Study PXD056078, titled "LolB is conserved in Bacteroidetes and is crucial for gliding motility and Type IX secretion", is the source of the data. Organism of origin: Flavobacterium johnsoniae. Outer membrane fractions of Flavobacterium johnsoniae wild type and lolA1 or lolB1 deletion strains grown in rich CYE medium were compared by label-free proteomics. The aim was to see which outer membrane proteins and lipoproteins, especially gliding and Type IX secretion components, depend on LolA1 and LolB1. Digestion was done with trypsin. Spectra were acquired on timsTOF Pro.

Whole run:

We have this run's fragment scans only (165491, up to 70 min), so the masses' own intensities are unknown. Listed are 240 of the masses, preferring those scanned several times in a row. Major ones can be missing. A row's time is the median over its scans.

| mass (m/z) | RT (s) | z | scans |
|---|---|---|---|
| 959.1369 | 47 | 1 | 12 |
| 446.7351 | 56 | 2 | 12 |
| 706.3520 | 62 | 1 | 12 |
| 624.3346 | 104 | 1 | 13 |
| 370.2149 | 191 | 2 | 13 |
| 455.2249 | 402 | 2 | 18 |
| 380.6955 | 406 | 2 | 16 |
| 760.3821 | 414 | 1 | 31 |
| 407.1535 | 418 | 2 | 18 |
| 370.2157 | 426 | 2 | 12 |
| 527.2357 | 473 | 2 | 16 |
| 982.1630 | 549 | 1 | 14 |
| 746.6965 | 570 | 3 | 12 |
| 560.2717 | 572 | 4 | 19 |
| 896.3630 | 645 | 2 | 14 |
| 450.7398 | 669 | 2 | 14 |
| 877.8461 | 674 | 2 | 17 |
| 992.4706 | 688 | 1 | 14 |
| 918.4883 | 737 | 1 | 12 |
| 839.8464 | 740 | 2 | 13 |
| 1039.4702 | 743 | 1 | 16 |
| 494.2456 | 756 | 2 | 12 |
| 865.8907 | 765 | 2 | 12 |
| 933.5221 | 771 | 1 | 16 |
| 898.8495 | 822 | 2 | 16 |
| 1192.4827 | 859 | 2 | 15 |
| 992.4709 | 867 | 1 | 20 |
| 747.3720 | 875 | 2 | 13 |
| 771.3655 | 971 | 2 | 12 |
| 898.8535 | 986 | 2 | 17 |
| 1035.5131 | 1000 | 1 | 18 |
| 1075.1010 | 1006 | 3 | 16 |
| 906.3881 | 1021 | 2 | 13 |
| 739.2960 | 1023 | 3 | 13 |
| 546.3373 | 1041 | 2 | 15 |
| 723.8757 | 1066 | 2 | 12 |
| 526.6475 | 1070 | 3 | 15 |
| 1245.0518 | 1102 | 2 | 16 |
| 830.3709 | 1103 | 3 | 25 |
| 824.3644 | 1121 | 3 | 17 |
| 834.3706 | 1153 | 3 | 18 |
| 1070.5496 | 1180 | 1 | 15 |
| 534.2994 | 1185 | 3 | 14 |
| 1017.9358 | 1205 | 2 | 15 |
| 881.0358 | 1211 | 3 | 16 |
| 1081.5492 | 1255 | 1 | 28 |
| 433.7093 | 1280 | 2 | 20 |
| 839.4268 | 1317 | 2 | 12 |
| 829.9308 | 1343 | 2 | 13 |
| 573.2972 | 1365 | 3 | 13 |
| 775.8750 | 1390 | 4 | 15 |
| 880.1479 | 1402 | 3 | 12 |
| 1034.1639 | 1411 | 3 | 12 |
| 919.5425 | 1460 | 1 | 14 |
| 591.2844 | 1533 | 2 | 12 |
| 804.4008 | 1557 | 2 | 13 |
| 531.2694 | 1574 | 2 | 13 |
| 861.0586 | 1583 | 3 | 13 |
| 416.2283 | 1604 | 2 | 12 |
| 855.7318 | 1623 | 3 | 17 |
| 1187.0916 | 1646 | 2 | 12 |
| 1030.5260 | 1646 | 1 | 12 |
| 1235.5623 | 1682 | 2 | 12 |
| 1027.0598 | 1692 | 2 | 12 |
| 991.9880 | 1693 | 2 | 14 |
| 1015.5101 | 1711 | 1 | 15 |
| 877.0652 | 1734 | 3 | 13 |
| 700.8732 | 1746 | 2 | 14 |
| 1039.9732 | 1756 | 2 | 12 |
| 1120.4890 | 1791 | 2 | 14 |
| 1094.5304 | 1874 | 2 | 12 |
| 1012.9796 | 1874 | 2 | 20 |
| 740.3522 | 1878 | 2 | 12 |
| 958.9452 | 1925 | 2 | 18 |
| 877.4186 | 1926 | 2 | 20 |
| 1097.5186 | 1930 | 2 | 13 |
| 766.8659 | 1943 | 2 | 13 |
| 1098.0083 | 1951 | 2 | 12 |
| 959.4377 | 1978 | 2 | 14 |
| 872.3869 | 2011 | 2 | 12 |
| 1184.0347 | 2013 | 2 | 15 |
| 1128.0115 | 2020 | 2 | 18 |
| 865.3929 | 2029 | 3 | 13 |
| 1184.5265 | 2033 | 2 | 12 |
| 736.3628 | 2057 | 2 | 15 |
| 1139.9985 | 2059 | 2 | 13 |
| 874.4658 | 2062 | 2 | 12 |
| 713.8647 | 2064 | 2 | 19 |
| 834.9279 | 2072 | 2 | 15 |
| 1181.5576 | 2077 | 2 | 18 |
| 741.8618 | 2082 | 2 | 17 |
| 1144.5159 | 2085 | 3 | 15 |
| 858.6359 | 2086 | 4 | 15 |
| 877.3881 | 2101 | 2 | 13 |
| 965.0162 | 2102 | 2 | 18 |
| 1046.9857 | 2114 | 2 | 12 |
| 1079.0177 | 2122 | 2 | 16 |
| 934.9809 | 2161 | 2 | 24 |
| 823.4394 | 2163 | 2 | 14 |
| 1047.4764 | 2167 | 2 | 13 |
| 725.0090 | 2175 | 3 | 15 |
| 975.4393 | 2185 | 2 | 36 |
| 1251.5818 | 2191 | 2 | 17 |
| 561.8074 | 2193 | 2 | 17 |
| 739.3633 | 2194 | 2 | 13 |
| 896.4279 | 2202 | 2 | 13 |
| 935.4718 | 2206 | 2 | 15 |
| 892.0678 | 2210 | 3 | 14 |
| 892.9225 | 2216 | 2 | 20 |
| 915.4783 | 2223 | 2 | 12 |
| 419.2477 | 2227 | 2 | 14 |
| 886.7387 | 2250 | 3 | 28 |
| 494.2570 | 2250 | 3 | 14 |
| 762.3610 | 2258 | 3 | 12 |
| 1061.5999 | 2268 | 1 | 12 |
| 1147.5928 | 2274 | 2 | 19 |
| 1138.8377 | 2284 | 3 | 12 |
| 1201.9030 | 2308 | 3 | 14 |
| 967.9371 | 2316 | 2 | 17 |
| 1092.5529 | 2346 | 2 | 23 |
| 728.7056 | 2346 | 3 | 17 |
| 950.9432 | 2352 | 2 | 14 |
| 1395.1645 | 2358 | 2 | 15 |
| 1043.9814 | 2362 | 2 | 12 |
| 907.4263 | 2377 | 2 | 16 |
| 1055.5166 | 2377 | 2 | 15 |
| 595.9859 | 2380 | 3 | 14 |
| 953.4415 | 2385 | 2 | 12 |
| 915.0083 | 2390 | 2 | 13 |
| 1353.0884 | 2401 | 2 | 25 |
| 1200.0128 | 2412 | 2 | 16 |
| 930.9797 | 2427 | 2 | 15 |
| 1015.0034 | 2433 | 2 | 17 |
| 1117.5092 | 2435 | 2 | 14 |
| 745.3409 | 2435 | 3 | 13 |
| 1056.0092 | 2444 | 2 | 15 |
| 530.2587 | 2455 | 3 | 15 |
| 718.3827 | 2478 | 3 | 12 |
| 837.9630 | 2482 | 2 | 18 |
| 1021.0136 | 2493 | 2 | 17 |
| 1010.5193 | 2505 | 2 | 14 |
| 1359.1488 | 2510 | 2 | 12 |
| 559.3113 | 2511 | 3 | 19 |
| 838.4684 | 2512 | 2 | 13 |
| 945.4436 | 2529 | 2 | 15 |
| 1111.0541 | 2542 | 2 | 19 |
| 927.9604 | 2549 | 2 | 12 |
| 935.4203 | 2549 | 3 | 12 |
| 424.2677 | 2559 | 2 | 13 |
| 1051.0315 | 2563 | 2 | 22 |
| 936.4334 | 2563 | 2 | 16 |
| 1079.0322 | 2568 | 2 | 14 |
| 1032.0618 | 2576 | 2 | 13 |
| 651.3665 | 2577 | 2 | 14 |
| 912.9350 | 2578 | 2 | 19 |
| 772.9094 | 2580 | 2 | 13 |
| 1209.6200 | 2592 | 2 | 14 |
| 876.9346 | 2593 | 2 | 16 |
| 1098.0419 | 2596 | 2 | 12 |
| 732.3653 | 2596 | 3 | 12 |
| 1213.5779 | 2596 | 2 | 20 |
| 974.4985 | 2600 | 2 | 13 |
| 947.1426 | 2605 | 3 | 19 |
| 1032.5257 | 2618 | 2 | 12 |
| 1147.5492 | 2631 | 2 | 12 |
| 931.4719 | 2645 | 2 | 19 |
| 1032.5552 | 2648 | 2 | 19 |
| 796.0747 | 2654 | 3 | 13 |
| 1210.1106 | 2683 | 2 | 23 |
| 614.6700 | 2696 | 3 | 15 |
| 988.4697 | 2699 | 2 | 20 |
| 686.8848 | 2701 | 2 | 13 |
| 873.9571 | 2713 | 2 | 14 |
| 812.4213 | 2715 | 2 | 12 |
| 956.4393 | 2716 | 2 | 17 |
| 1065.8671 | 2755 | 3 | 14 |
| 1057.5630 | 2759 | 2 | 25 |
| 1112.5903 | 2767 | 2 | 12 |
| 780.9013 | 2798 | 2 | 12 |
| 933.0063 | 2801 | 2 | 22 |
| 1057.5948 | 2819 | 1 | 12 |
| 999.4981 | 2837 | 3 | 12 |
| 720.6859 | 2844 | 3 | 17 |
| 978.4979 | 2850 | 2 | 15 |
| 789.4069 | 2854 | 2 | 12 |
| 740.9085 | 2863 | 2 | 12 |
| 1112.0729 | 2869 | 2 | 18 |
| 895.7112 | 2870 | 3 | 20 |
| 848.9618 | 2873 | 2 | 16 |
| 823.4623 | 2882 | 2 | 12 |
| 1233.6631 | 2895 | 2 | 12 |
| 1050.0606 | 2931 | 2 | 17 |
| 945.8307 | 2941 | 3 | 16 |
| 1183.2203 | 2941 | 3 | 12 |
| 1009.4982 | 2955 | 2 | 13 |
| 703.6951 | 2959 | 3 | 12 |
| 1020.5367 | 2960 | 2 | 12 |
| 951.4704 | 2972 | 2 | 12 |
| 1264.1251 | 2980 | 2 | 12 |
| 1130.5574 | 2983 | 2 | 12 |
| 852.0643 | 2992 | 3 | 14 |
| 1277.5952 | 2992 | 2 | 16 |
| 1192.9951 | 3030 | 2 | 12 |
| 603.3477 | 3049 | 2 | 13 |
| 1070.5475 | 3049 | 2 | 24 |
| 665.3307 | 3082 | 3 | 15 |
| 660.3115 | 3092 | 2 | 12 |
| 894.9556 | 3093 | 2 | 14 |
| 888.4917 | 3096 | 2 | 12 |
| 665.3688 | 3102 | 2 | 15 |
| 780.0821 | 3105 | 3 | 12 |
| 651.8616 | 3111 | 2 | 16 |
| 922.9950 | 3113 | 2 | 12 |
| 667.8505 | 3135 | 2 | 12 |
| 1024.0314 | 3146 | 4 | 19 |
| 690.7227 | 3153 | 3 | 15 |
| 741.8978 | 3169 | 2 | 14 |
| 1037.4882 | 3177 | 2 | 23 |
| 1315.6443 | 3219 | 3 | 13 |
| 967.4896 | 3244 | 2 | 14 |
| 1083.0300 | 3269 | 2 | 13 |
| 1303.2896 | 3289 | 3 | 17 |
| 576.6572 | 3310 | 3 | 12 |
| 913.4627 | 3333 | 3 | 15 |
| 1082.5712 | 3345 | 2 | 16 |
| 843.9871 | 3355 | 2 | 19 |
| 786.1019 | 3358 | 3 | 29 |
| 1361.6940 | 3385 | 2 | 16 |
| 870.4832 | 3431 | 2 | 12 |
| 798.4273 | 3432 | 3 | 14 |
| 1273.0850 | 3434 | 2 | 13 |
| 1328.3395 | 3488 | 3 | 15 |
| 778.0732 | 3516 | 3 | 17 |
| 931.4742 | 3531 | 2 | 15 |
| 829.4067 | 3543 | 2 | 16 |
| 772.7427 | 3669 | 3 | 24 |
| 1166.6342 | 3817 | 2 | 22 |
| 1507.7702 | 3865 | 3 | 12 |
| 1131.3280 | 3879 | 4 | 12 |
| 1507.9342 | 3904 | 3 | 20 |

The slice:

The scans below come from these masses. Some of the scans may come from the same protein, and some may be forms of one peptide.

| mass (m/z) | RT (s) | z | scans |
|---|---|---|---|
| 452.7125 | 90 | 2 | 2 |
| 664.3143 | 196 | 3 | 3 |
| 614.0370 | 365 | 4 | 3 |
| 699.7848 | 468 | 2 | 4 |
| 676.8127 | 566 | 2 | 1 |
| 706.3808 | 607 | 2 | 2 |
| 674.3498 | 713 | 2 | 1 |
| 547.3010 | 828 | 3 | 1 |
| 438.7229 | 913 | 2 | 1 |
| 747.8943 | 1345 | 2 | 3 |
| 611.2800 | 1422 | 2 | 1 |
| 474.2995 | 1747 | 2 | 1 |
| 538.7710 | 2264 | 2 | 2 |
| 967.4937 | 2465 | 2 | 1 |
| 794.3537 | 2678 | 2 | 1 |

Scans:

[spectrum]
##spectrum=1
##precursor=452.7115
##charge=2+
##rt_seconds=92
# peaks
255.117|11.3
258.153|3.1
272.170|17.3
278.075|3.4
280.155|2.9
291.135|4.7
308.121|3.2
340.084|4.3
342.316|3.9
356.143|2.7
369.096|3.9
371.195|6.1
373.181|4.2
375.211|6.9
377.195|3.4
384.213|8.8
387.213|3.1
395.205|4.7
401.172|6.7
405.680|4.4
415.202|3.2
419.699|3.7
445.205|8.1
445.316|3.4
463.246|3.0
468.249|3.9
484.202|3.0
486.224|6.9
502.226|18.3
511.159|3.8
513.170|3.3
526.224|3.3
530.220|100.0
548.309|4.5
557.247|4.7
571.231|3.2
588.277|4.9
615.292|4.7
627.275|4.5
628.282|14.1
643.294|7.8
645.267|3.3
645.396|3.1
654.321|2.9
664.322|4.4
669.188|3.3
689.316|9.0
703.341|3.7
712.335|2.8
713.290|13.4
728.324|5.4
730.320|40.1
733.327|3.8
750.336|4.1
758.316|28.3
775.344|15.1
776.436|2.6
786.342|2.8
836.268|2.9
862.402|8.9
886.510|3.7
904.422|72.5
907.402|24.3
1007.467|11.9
Identified fragments: 373.18 a3 | 375.21 y3 | 395.21 y6²⁺ | 401.17 b3 | 502.23 a4 | 530.22 b4 | 615.29 y5-H2O | 627.28 b5 | 730.32 a6 | 758.32 b6 | 904.42 parent
Suggested sequence: DREEPMK (90%)

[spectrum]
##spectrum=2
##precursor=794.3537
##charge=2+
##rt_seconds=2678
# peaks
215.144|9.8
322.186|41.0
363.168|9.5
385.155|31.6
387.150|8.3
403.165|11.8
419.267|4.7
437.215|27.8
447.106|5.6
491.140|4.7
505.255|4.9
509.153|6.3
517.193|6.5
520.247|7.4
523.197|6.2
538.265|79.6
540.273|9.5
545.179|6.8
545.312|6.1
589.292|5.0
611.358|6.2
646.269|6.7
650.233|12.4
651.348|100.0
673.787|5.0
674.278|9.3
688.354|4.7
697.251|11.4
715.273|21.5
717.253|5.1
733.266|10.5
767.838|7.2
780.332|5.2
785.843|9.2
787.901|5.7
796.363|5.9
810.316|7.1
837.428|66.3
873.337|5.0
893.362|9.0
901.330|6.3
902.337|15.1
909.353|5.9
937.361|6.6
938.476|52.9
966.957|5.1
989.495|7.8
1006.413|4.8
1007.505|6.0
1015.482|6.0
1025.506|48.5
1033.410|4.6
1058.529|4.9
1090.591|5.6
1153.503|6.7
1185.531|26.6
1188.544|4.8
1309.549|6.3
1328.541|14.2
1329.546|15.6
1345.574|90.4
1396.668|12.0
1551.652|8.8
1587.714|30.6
Identified fragments: 322.19 y2 | 385.16 b3-H2O | 403.17 b3 | 437.22 y3 | 509.15 internal-C[Carbamidomethyl]C[Carbamidomethyl]ST | 520.25 y4-H2O | 538.27 y4 | 545.18 b4-H2O | 650.23 b5 | 651.35 y5 | 733.27 b6-H2O | 785.84 parent-NH3²⁺ | 837.43 y6 | 937.36 b7 | 938.48 y7 | 1007.51 y8-H2O | 1025.51 y8 | 1185.53 y9 | 1328.54 y10-NH3 | 1329.55 y10-NH3 M+1 | 1345.57 y10
Suggested sequence: ELC[Carbamidomethyl]C[Carbamidomethyl]STWLTDFR (99%)

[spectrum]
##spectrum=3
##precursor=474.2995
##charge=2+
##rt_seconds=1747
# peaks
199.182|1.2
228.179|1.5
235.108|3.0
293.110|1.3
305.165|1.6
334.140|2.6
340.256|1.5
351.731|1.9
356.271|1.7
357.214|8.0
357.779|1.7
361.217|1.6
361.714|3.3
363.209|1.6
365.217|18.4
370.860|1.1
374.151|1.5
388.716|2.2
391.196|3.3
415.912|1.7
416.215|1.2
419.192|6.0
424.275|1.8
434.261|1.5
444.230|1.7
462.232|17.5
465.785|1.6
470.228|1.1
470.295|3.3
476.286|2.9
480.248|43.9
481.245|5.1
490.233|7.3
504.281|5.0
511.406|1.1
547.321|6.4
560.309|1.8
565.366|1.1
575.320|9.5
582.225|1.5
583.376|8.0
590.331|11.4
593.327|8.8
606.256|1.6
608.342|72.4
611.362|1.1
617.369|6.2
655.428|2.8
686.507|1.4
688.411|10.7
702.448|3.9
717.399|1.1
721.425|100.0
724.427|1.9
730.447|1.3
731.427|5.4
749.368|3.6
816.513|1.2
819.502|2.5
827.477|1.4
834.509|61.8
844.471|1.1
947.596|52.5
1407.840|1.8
Identified fragments: 199.18 a2 | 334.14 internal-DFA | 340.26 b3 | 357.21 b6-NH3²⁺ | 361.22 y6²⁺ | 365.22 y3 | 391.20 internal-KDF | 462.23 y4-H2O | 465.79 parent-NH3²⁺ | 470.30 internal-LIKD | 480.25 y4 | 504.28 internal-IKDF | 565.37 b5-H2O | 583.38 b5 | 590.33 y5-H2O | 608.34 y5 | 721.43 y6 | 730.45 b6 | 816.51 y7-H2O | 834.51 y7 | 947.60 parent
Suggested sequence: LLIKDFAK (99%)

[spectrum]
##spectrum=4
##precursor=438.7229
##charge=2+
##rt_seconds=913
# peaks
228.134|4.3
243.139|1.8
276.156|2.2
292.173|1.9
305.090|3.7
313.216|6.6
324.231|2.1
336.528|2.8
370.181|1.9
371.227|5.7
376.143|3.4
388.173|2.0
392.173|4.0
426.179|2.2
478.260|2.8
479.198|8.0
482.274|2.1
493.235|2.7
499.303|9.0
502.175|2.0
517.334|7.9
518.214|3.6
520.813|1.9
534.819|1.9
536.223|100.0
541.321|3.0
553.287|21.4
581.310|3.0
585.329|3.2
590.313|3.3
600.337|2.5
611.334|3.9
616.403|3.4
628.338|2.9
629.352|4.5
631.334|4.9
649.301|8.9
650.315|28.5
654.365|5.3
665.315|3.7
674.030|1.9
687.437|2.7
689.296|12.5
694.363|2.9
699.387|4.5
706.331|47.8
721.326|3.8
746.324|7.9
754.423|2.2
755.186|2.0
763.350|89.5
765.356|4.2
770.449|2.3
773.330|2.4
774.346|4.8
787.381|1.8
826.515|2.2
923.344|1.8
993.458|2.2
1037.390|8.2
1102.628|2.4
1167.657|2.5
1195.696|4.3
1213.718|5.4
Identified fragments: 228.13 b3 | 305.09 internal-GSC[Carbamidomethyl] | 392.17 y3 | 479.20 y4 | 518.21 y5-H2O | 536.22 y5 | 649.30 y6 | 689.30 y7-NH3 | 706.33 y7 | 746.32 y8-NH3 | 763.35 y8
Suggested sequence: LGGIGSC[Carbamidomethyl]GR (99%)
Likely interfering peptide: TLREQAVKIEK (3+), giving 276.16 y2 | 517.33 y4 | 616.40 y5 | 628.34 b5 | 687.44 y6 | 1213.72 y10

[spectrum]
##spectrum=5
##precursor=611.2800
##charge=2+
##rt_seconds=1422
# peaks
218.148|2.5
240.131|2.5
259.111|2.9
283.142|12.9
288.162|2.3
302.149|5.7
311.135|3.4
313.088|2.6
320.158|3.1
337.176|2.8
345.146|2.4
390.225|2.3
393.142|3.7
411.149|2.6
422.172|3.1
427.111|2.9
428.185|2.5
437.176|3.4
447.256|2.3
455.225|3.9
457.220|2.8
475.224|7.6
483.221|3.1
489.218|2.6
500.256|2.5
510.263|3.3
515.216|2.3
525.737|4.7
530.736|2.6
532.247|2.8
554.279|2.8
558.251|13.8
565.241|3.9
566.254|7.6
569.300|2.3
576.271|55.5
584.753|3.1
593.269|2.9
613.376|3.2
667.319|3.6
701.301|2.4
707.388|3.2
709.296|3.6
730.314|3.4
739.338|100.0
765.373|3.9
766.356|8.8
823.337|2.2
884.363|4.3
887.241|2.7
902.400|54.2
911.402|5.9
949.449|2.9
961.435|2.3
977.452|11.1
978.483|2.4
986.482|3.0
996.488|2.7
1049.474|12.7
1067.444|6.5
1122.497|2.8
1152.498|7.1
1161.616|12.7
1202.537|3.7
Identified fragments: 283.14 internal-FY-CO | 302.15 b3-H2O | 311.14 internal-FY | 320.16 b3 | 455.23 a4 | 457.22 y4-H2O | 475.22 y4 | 483.22 b4 | 576.27 y5 | 739.34 y6 | 902.40 y7 | 1049.47 y8
Suggested sequence: ATFYYTANDR (99%)

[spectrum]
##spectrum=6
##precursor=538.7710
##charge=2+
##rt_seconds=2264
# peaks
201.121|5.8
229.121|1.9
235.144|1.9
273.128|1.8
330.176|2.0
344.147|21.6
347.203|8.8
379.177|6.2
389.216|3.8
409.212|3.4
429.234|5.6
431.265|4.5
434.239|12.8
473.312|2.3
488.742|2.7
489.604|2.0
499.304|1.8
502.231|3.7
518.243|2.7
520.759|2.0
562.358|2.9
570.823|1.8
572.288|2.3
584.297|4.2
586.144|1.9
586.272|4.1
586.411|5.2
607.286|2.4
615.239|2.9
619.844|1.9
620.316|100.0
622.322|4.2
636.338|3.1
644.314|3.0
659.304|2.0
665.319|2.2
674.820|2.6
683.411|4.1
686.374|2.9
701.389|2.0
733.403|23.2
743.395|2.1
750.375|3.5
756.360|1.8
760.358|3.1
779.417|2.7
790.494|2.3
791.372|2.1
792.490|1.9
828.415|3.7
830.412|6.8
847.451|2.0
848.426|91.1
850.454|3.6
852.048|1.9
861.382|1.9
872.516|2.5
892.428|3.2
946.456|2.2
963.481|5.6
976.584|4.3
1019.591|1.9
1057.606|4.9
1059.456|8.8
Identified fragments: 201.12 a2 | 229.12 b2 | 330.18 y3-NH3 | 344.15 b3 | 347.20 y3 | 434.24 y4 | 502.23 internal-DIWS | 620.32 y5 | 733.40 y6 | 830.41 y7-H2O | 848.43 y7
Suggested sequence: DIDIWSTAR (99%)

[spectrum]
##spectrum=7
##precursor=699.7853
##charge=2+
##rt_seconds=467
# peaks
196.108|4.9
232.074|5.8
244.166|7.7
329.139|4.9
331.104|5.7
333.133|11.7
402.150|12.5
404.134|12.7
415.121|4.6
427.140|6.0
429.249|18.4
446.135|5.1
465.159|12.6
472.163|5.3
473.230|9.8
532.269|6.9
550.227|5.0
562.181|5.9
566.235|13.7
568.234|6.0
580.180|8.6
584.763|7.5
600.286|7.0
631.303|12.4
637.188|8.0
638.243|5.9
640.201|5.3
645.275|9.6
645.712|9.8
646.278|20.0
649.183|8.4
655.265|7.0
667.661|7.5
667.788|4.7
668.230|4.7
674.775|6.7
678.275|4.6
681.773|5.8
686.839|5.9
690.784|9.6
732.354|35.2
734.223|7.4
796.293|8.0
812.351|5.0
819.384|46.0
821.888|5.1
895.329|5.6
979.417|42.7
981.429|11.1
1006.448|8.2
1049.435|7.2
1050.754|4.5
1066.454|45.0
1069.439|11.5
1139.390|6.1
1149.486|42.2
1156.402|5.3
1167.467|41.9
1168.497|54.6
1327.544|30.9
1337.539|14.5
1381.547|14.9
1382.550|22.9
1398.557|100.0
Identified fragments: 232.07 b2 | 244.17 y2 | 402.15 b4-H2O | 429.25 y5 | 562.18 b5-H2O | 580.18 b5 | 631.30 y7 | 655.27 y13-H2O²⁺ | 690.78 parent-H2O²⁺ | 732.35 y8 | 819.38 y9 | 979.42 y10 | 1049.44 y11-NH3 | 1066.45 y11 | 1149.49 y12-H2O | 1327.54 y13 | 1398.56 parent
Suggested sequence: AC[Carbamidomethyl]TSC[Carbamidomethyl]STSDGGAPK (99%)

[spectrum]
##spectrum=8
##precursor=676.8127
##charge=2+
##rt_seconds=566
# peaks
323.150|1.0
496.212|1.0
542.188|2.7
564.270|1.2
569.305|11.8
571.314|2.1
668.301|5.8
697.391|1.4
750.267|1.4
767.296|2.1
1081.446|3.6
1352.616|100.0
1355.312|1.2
Identified fragments: 542.19 b5 | 564.27 y10²⁺ | 569.31 y5 | 668.30 parent-NH3²⁺ | 697.39 y6 | 767.30 b7-NH3 | 1081.45 b10 | 1352.62 parent
Suggested sequence: [Gln->pyro-Glu]-QNSNDNKPAEPR (90%)

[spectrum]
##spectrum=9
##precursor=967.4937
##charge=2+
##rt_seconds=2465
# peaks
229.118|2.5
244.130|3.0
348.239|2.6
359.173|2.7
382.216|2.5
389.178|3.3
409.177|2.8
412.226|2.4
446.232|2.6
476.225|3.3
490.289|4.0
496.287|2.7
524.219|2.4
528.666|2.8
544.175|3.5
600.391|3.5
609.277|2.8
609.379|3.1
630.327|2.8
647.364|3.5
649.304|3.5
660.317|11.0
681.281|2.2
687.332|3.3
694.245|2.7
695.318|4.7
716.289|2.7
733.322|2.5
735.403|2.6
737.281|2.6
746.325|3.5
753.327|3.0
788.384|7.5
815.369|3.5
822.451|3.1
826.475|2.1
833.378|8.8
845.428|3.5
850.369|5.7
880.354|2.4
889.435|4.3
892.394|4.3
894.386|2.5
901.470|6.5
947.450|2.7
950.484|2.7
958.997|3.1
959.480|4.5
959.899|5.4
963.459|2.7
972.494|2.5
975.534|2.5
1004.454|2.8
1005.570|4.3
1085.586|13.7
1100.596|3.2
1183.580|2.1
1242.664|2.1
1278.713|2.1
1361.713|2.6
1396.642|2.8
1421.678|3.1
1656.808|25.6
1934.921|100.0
Identified fragments: nothing assigned
Suggested sequence: no peptide assigned

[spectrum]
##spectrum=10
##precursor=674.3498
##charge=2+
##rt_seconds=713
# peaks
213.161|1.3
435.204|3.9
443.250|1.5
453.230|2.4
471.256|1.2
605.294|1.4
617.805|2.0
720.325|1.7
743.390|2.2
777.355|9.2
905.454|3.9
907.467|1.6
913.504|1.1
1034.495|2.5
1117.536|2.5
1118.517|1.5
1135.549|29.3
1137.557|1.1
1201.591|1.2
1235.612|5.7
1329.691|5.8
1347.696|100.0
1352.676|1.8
Identified fragments: 213.16 b2 | 435.20 y3 | 443.25 b4 | 453.23 y8²⁺ | 617.81 y11²⁺ | 720.33 y6 | 743.39 b7 | 777.36 y7 | 905.45 y8 | 913.50 b9 | 1034.50 y9 | 1117.54 y10-H2O | 1118.52 y10-NH3 | 1135.55 y10 | 1201.59 b11 | 1347.70 parent
Suggested sequence: LVTEKGDAVC[Carbamidomethyl]QK (99%)

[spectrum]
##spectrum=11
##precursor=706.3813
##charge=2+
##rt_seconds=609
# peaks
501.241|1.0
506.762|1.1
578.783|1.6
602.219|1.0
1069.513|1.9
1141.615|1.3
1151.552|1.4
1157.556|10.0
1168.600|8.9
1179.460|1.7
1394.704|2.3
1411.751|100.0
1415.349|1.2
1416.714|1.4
Identified fragments: 1069.51 b10 | 1151.55 b11-NH3 | 1168.60 b11 | 1411.75 parent
Suggested sequence: KKGVNPDSNEVPK (60%)

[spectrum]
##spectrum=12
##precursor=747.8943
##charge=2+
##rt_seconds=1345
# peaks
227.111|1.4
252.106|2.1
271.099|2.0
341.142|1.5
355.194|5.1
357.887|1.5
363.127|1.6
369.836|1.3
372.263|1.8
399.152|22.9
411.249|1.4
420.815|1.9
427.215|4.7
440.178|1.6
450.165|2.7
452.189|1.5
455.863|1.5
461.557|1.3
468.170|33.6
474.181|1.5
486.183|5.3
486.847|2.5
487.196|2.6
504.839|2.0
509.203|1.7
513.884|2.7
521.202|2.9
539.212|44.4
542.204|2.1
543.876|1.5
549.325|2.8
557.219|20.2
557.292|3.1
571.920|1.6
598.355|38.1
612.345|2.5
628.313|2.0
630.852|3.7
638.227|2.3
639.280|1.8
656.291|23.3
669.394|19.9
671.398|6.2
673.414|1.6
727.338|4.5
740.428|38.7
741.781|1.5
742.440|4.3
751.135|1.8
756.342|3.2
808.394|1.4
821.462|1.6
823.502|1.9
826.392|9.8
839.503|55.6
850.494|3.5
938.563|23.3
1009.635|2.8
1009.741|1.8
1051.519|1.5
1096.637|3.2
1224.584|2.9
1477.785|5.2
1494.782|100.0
Identified fragments: 372.26 y3 | 399.15 b4 | 411.25 y8-H2O²⁺ | 468.17 b5-H2O | 486.18 b5 | 539.21 b6-H2O | 557.22 b6 | 598.36 y5 | 656.29 b7 | 669.39 y6 | 740.43 y7 | 808.39 b9-H2O | 826.39 b9 | 839.50 y8 | 938.56 y9 | 1096.64 y11 | 1494.78 parent
Suggested sequence: [Gln->pyro-Glu]-QSAESAVVAAPEKPK (99%)

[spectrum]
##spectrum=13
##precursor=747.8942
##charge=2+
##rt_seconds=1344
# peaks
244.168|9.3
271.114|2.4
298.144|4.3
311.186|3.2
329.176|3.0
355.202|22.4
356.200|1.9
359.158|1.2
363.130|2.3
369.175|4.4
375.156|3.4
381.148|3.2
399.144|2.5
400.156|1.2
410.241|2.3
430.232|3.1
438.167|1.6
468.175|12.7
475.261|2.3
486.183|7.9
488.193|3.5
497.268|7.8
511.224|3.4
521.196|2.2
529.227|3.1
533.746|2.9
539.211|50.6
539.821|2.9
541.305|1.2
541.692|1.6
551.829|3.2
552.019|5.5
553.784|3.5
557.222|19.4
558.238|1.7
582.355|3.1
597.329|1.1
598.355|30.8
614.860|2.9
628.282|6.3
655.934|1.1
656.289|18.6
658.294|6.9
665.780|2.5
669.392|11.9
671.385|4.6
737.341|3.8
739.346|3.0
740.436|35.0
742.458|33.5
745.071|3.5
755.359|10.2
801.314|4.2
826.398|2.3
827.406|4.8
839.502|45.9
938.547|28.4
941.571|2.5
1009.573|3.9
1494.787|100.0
Same precursor as scan 12 and at about the same time. Shared peaks include that scan's b5, b6, b7, b9, y5, y6, y7 and y8.
Identified fragments: 244.17 y2 | 359.16 internal-AESA | 369.18 internal-AAPE | 381.15 b4-H2O | 399.14 b4 | 468.18 b5-H2O | 486.18 b5 | 529.23 a6 | 539.21 b6-H2O | 539.82 y11-H2O²⁺ | 557.22 b6 | 598.36 y5 | 656.29 b7 | 669.39 y6 | 737.34 b8-H2O | 740.44 y7 | 755.36 b8 | 826.40 b9 | 839.50 y8 | 1494.79 parent
Suggested sequence: [Gln->pyro-Glu]-QSAESAVVAAPEKPK (99%)

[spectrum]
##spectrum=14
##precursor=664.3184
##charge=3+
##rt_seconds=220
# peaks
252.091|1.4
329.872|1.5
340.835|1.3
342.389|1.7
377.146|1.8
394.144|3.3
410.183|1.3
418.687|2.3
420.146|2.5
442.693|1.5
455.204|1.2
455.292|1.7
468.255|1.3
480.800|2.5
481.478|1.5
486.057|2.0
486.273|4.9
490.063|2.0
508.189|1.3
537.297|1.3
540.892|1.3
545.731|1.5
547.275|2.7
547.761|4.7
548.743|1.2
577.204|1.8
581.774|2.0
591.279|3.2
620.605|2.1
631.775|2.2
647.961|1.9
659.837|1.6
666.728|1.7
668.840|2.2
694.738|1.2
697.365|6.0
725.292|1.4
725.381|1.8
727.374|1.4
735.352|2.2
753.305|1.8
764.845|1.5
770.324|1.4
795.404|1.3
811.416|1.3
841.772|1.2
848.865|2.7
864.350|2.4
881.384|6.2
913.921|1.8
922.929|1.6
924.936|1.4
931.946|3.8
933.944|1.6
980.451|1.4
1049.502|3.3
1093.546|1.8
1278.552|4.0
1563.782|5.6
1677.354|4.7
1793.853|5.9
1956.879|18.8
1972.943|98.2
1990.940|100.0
Identified fragments: 410.18 b4-H2O | 486.27 y4 | 547.28 y11²⁺ | 581.77 b12-H2O²⁺ | 659.84 y13-NH3²⁺ | 697.37 y6 | 725.38 y14²⁺ | 753.31 b7-NH3 | 770.32 b7 | 811.42 y7 | 881.38 b8-NH3 | 913.92 b18-H2O²⁺ | 922.93 b18²⁺ | 931.95 y18²⁺ | 1049.50 b10-NH3 | 1093.55 y11 | 1563.78 y15
Suggested sequence: QANNNNNKPAGGNPNPQNK (90%)

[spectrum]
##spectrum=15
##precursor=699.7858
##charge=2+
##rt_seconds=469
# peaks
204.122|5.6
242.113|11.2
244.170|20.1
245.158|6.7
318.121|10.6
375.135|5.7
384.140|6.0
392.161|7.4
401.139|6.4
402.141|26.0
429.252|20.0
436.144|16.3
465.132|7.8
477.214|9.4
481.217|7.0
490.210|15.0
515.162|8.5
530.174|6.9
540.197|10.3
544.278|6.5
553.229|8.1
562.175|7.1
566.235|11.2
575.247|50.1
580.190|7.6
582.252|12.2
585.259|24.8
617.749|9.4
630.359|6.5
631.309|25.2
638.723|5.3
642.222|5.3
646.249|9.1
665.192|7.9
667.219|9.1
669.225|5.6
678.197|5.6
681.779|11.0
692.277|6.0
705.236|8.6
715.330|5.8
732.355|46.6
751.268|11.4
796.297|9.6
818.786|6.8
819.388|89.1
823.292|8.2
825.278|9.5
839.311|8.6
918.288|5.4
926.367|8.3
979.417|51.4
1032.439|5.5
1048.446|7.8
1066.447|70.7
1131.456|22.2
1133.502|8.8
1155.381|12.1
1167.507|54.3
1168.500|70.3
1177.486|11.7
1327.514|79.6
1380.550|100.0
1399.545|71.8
Same precursor as scan 7 and at about the same time. Recurring here: that scan's b5, y2, y5, y7, y8, y9, y10 and y11.
Identified fragments: 244.17 y2 | 402.14 b4-H2O | 429.25 y5 | 490.21 y10²⁺ | 544.28 y6 | 562.18 b5-H2O | 575.25 y12-H2O²⁺ | 580.19 b5 | 631.31 y7 | 667.22 b6 | 715.33 y8-NH3 | 732.36 y8 | 819.39 y9 | 979.42 y10 | 1048.45 y11-H2O | 1066.45 y11 | 1167.51 y12 | 1168.50 y12 M+1 | 1327.51 y13
Suggested sequence: AC[Carbamidomethyl]TSC[Carbamidomethyl]STSDGGAPK (99%)

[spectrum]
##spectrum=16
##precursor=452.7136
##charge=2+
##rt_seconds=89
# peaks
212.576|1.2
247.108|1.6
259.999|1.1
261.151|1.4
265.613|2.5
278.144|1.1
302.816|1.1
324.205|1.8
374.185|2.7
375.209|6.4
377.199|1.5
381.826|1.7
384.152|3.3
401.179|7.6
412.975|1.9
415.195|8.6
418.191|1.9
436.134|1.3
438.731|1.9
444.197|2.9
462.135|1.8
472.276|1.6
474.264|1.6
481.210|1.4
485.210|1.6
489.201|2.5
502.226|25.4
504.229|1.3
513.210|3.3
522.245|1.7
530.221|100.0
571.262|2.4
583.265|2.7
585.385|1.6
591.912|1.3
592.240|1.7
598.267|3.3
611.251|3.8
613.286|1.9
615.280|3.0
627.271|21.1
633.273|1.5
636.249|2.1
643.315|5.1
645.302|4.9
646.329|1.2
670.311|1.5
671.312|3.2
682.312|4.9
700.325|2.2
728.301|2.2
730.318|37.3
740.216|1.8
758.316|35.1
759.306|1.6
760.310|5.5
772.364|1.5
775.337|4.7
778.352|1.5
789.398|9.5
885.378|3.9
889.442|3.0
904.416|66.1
The same precursor as scan 1 and at about the same time. The peaks in common include that scan's b3, b4, b5, b6 and y3.
Identified fragments: 265.61 b4²⁺ | 375.21 y3 | 384.15 b3-NH3 | 401.18 b3 | 415.20 internal-REE | 444.20 parent-NH3²⁺ | 502.23 a4 | 530.22 b4 | 615.28 y5-H2O | 627.27 b5 | 730.32 a6 | 758.32 b6 | 772.36 y6-NH3 | 789.40 y6 | 904.42 parent
Suggested sequence: DREEPMK (95%)

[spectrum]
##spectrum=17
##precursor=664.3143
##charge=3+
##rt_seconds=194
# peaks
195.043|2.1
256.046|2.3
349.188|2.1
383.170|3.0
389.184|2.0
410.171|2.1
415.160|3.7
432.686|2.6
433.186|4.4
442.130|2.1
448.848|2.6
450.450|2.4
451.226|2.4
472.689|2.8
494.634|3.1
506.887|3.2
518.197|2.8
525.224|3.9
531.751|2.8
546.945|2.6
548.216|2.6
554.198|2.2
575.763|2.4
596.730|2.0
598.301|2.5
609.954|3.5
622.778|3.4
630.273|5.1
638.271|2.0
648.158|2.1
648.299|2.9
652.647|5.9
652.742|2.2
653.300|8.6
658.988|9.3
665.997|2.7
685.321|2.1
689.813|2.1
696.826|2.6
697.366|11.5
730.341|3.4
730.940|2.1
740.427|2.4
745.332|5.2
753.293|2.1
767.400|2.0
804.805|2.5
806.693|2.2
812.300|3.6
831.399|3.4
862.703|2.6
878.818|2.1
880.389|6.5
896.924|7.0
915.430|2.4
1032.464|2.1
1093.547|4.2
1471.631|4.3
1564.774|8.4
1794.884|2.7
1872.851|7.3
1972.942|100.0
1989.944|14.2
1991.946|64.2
Identified fragments: 349.19 y6²⁺ | 410.17 b4-H2O | 638.27 b6-H2O | 697.37 y6 | 753.29 b7-NH3 | 880.39 b8-H2O | 1093.55 y11
Suggested sequence: QANNNNNKPAGGNPNPQNK (60%)

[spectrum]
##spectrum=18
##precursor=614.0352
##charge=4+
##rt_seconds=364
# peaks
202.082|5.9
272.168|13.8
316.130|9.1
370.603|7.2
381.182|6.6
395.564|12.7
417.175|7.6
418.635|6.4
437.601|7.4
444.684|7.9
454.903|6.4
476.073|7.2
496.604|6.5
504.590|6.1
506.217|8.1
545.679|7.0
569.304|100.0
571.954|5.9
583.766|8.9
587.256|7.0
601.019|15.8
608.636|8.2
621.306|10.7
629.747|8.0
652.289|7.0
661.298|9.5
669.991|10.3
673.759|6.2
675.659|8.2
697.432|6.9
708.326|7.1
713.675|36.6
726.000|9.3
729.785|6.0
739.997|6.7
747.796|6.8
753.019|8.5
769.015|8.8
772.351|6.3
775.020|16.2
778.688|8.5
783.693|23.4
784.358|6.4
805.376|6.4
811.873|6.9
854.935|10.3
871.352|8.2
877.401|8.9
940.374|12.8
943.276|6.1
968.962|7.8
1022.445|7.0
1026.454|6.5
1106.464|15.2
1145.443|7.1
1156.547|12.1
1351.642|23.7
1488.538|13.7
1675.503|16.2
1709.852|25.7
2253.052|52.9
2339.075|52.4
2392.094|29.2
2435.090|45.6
Identified fragments: 202.08 b2 | 272.17 y2 | 316.13 b3 | 569.30 y5 | 621.31 y11²⁺ | 661.30 b18³⁺ | 854.94 y15²⁺ | 968.96 y17²⁺ | 1351.64 y12-H2O | 2339.08 y21
Suggested sequence: NSNNSNNPNKQNSNDNKPAEPR (90%)

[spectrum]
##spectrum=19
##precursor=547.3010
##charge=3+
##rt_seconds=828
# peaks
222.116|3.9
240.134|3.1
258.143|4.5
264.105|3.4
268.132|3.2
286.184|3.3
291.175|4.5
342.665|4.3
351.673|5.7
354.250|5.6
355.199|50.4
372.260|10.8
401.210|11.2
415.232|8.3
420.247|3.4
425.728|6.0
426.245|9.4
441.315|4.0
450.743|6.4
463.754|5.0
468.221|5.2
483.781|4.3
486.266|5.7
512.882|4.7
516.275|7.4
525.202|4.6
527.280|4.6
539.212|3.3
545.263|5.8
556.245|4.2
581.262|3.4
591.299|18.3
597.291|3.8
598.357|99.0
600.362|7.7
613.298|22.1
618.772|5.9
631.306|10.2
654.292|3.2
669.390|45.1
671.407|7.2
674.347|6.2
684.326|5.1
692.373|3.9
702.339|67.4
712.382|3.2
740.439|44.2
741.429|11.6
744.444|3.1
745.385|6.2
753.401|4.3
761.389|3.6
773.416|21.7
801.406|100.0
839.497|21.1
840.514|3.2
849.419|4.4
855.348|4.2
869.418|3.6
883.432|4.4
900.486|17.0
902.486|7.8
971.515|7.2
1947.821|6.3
Against scan 12, the neutral mass is about 145.11 Da heavier. Shared peaks include scan 12's y3, y5, y6, y7 and y8. Moved by the same mass: that scan's b6 to 702.34 (b7 here), b7 to 801.41 (b8 here), b9 to 971.52 (b10 here).
Identified fragments: 240.13 b2-NH3 | 258.14 internal-EK | 342.67 b7-H2O²⁺ | 351.67 b7²⁺ | 354.25 y3-H2O | 355.20 internal-PEK | 372.26 y3 | 401.21 b8²⁺ | 415.23 b4 | 420.25 y8²⁺ | 450.74 b9²⁺ | 486.27 b10²⁺ | 598.36 y5 | 613.30 b6-H2O | 631.31 b6 | 669.39 y6 | 674.35 a7 | 684.33 b7-H2O | 692.37 y14²⁺ | 702.34 b7 | 740.44 y7 | 773.42 a8 | 801.41 b8 | 839.50 y8 | 900.49 b9 | 971.52 b10
Suggested sequence: KQSAESAVVAAPEKPK (90%)

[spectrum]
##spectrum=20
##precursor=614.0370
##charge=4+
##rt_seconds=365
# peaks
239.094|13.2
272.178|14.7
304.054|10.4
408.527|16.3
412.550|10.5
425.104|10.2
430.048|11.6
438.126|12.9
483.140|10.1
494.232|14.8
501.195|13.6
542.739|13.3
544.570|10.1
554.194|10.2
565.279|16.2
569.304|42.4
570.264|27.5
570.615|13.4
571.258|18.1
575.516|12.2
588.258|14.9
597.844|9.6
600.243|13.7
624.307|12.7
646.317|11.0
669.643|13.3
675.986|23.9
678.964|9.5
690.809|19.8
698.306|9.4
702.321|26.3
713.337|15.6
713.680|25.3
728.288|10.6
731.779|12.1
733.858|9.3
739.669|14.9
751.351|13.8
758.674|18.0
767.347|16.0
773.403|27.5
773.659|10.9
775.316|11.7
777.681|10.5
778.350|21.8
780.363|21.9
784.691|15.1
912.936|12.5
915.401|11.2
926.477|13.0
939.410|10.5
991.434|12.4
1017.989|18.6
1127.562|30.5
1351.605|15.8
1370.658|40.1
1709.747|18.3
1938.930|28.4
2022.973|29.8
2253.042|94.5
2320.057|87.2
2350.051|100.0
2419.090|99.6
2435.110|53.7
Identified fragments: 542.74 b10²⁺ | 569.30 y5 | 646.32 y17³⁺ | 698.31 b13-H2O²⁺ | 713.34 y19³⁺ | 751.35 y20³⁺ | 780.36 y21³⁺ | 926.48 y8 | 991.43 b18²⁺ | 1127.56 y10
Suggested sequence: NSNNSNNPNKQNSNDNKPAEPR (90%)

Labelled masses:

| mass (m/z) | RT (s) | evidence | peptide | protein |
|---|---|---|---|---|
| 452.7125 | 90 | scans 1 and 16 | DREEPMK | PSP1 domain protein (A5FLK0) |
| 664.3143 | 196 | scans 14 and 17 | QANNNNNKPAGGNPNPQNK | PSP1 domain protein (A5FLK0) |
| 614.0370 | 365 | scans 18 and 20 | NSNNSNNPNKQNSNDNKPAEPR | PSP1 domain protein (A5FLK0) |
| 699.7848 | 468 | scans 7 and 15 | AC[Carbamidomethyl]TSC[Carbamidomethyl]STSDGGAPK | PSP1 domain protein (A5FLK0) |
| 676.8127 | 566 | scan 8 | [Gln->pyro-Glu]-QNSNDNKPAEPR | PSP1 domain protein (A5FLK0) |
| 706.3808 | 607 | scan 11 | KKGVNPDSNEVPK (uncertain) | PSP1 domain protein (A5FLK0), if the peptide is right |
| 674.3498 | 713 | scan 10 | LVTEKGDAVC[Carbamidomethyl]QK | PSP1 domain protein (A5FLK0) |
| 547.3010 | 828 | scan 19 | KQSAESAVVAAPEKPK | PSP1 domain protein (A5FLK0) |
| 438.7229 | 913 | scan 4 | LGGIGSC[Carbamidomethyl]GR | PSP1 domain protein (A5FLK0) |
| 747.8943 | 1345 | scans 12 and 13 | [Gln->pyro-Glu]-QSAESAVVAAPEKPK | PSP1 domain protein (A5FLK0) |
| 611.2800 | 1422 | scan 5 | ATFYYTANDR | PSP1 domain protein (A5FLK0) |
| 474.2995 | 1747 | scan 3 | LLIKDFAK | PSP1 domain protein (A5FLK0) |
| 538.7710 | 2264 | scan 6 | DIDIWSTAR | PSP1 domain protein (A5FLK0) |
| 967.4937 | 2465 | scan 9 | unlabelled | - |
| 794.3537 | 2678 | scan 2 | ELC[Carbamidomethyl]C[Carbamidomethyl]STWLTDFR | PSP1 domain protein (A5FLK0) |

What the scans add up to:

- Scans 1, 2, 3, 4, 5, 6, 7, 8, 10, 12, 13, 14, 15, 16, 18, 19 and 20: 13 peptides of PSP1 domain protein (Fjoh_0891, A5FLK0). These scans cover residues 2-15, 125-140, 168-177, 182-189, 209-229, 280-291, 375-409 and 423-444 of its 456 residues. Scans 11 and 17 may belong here too.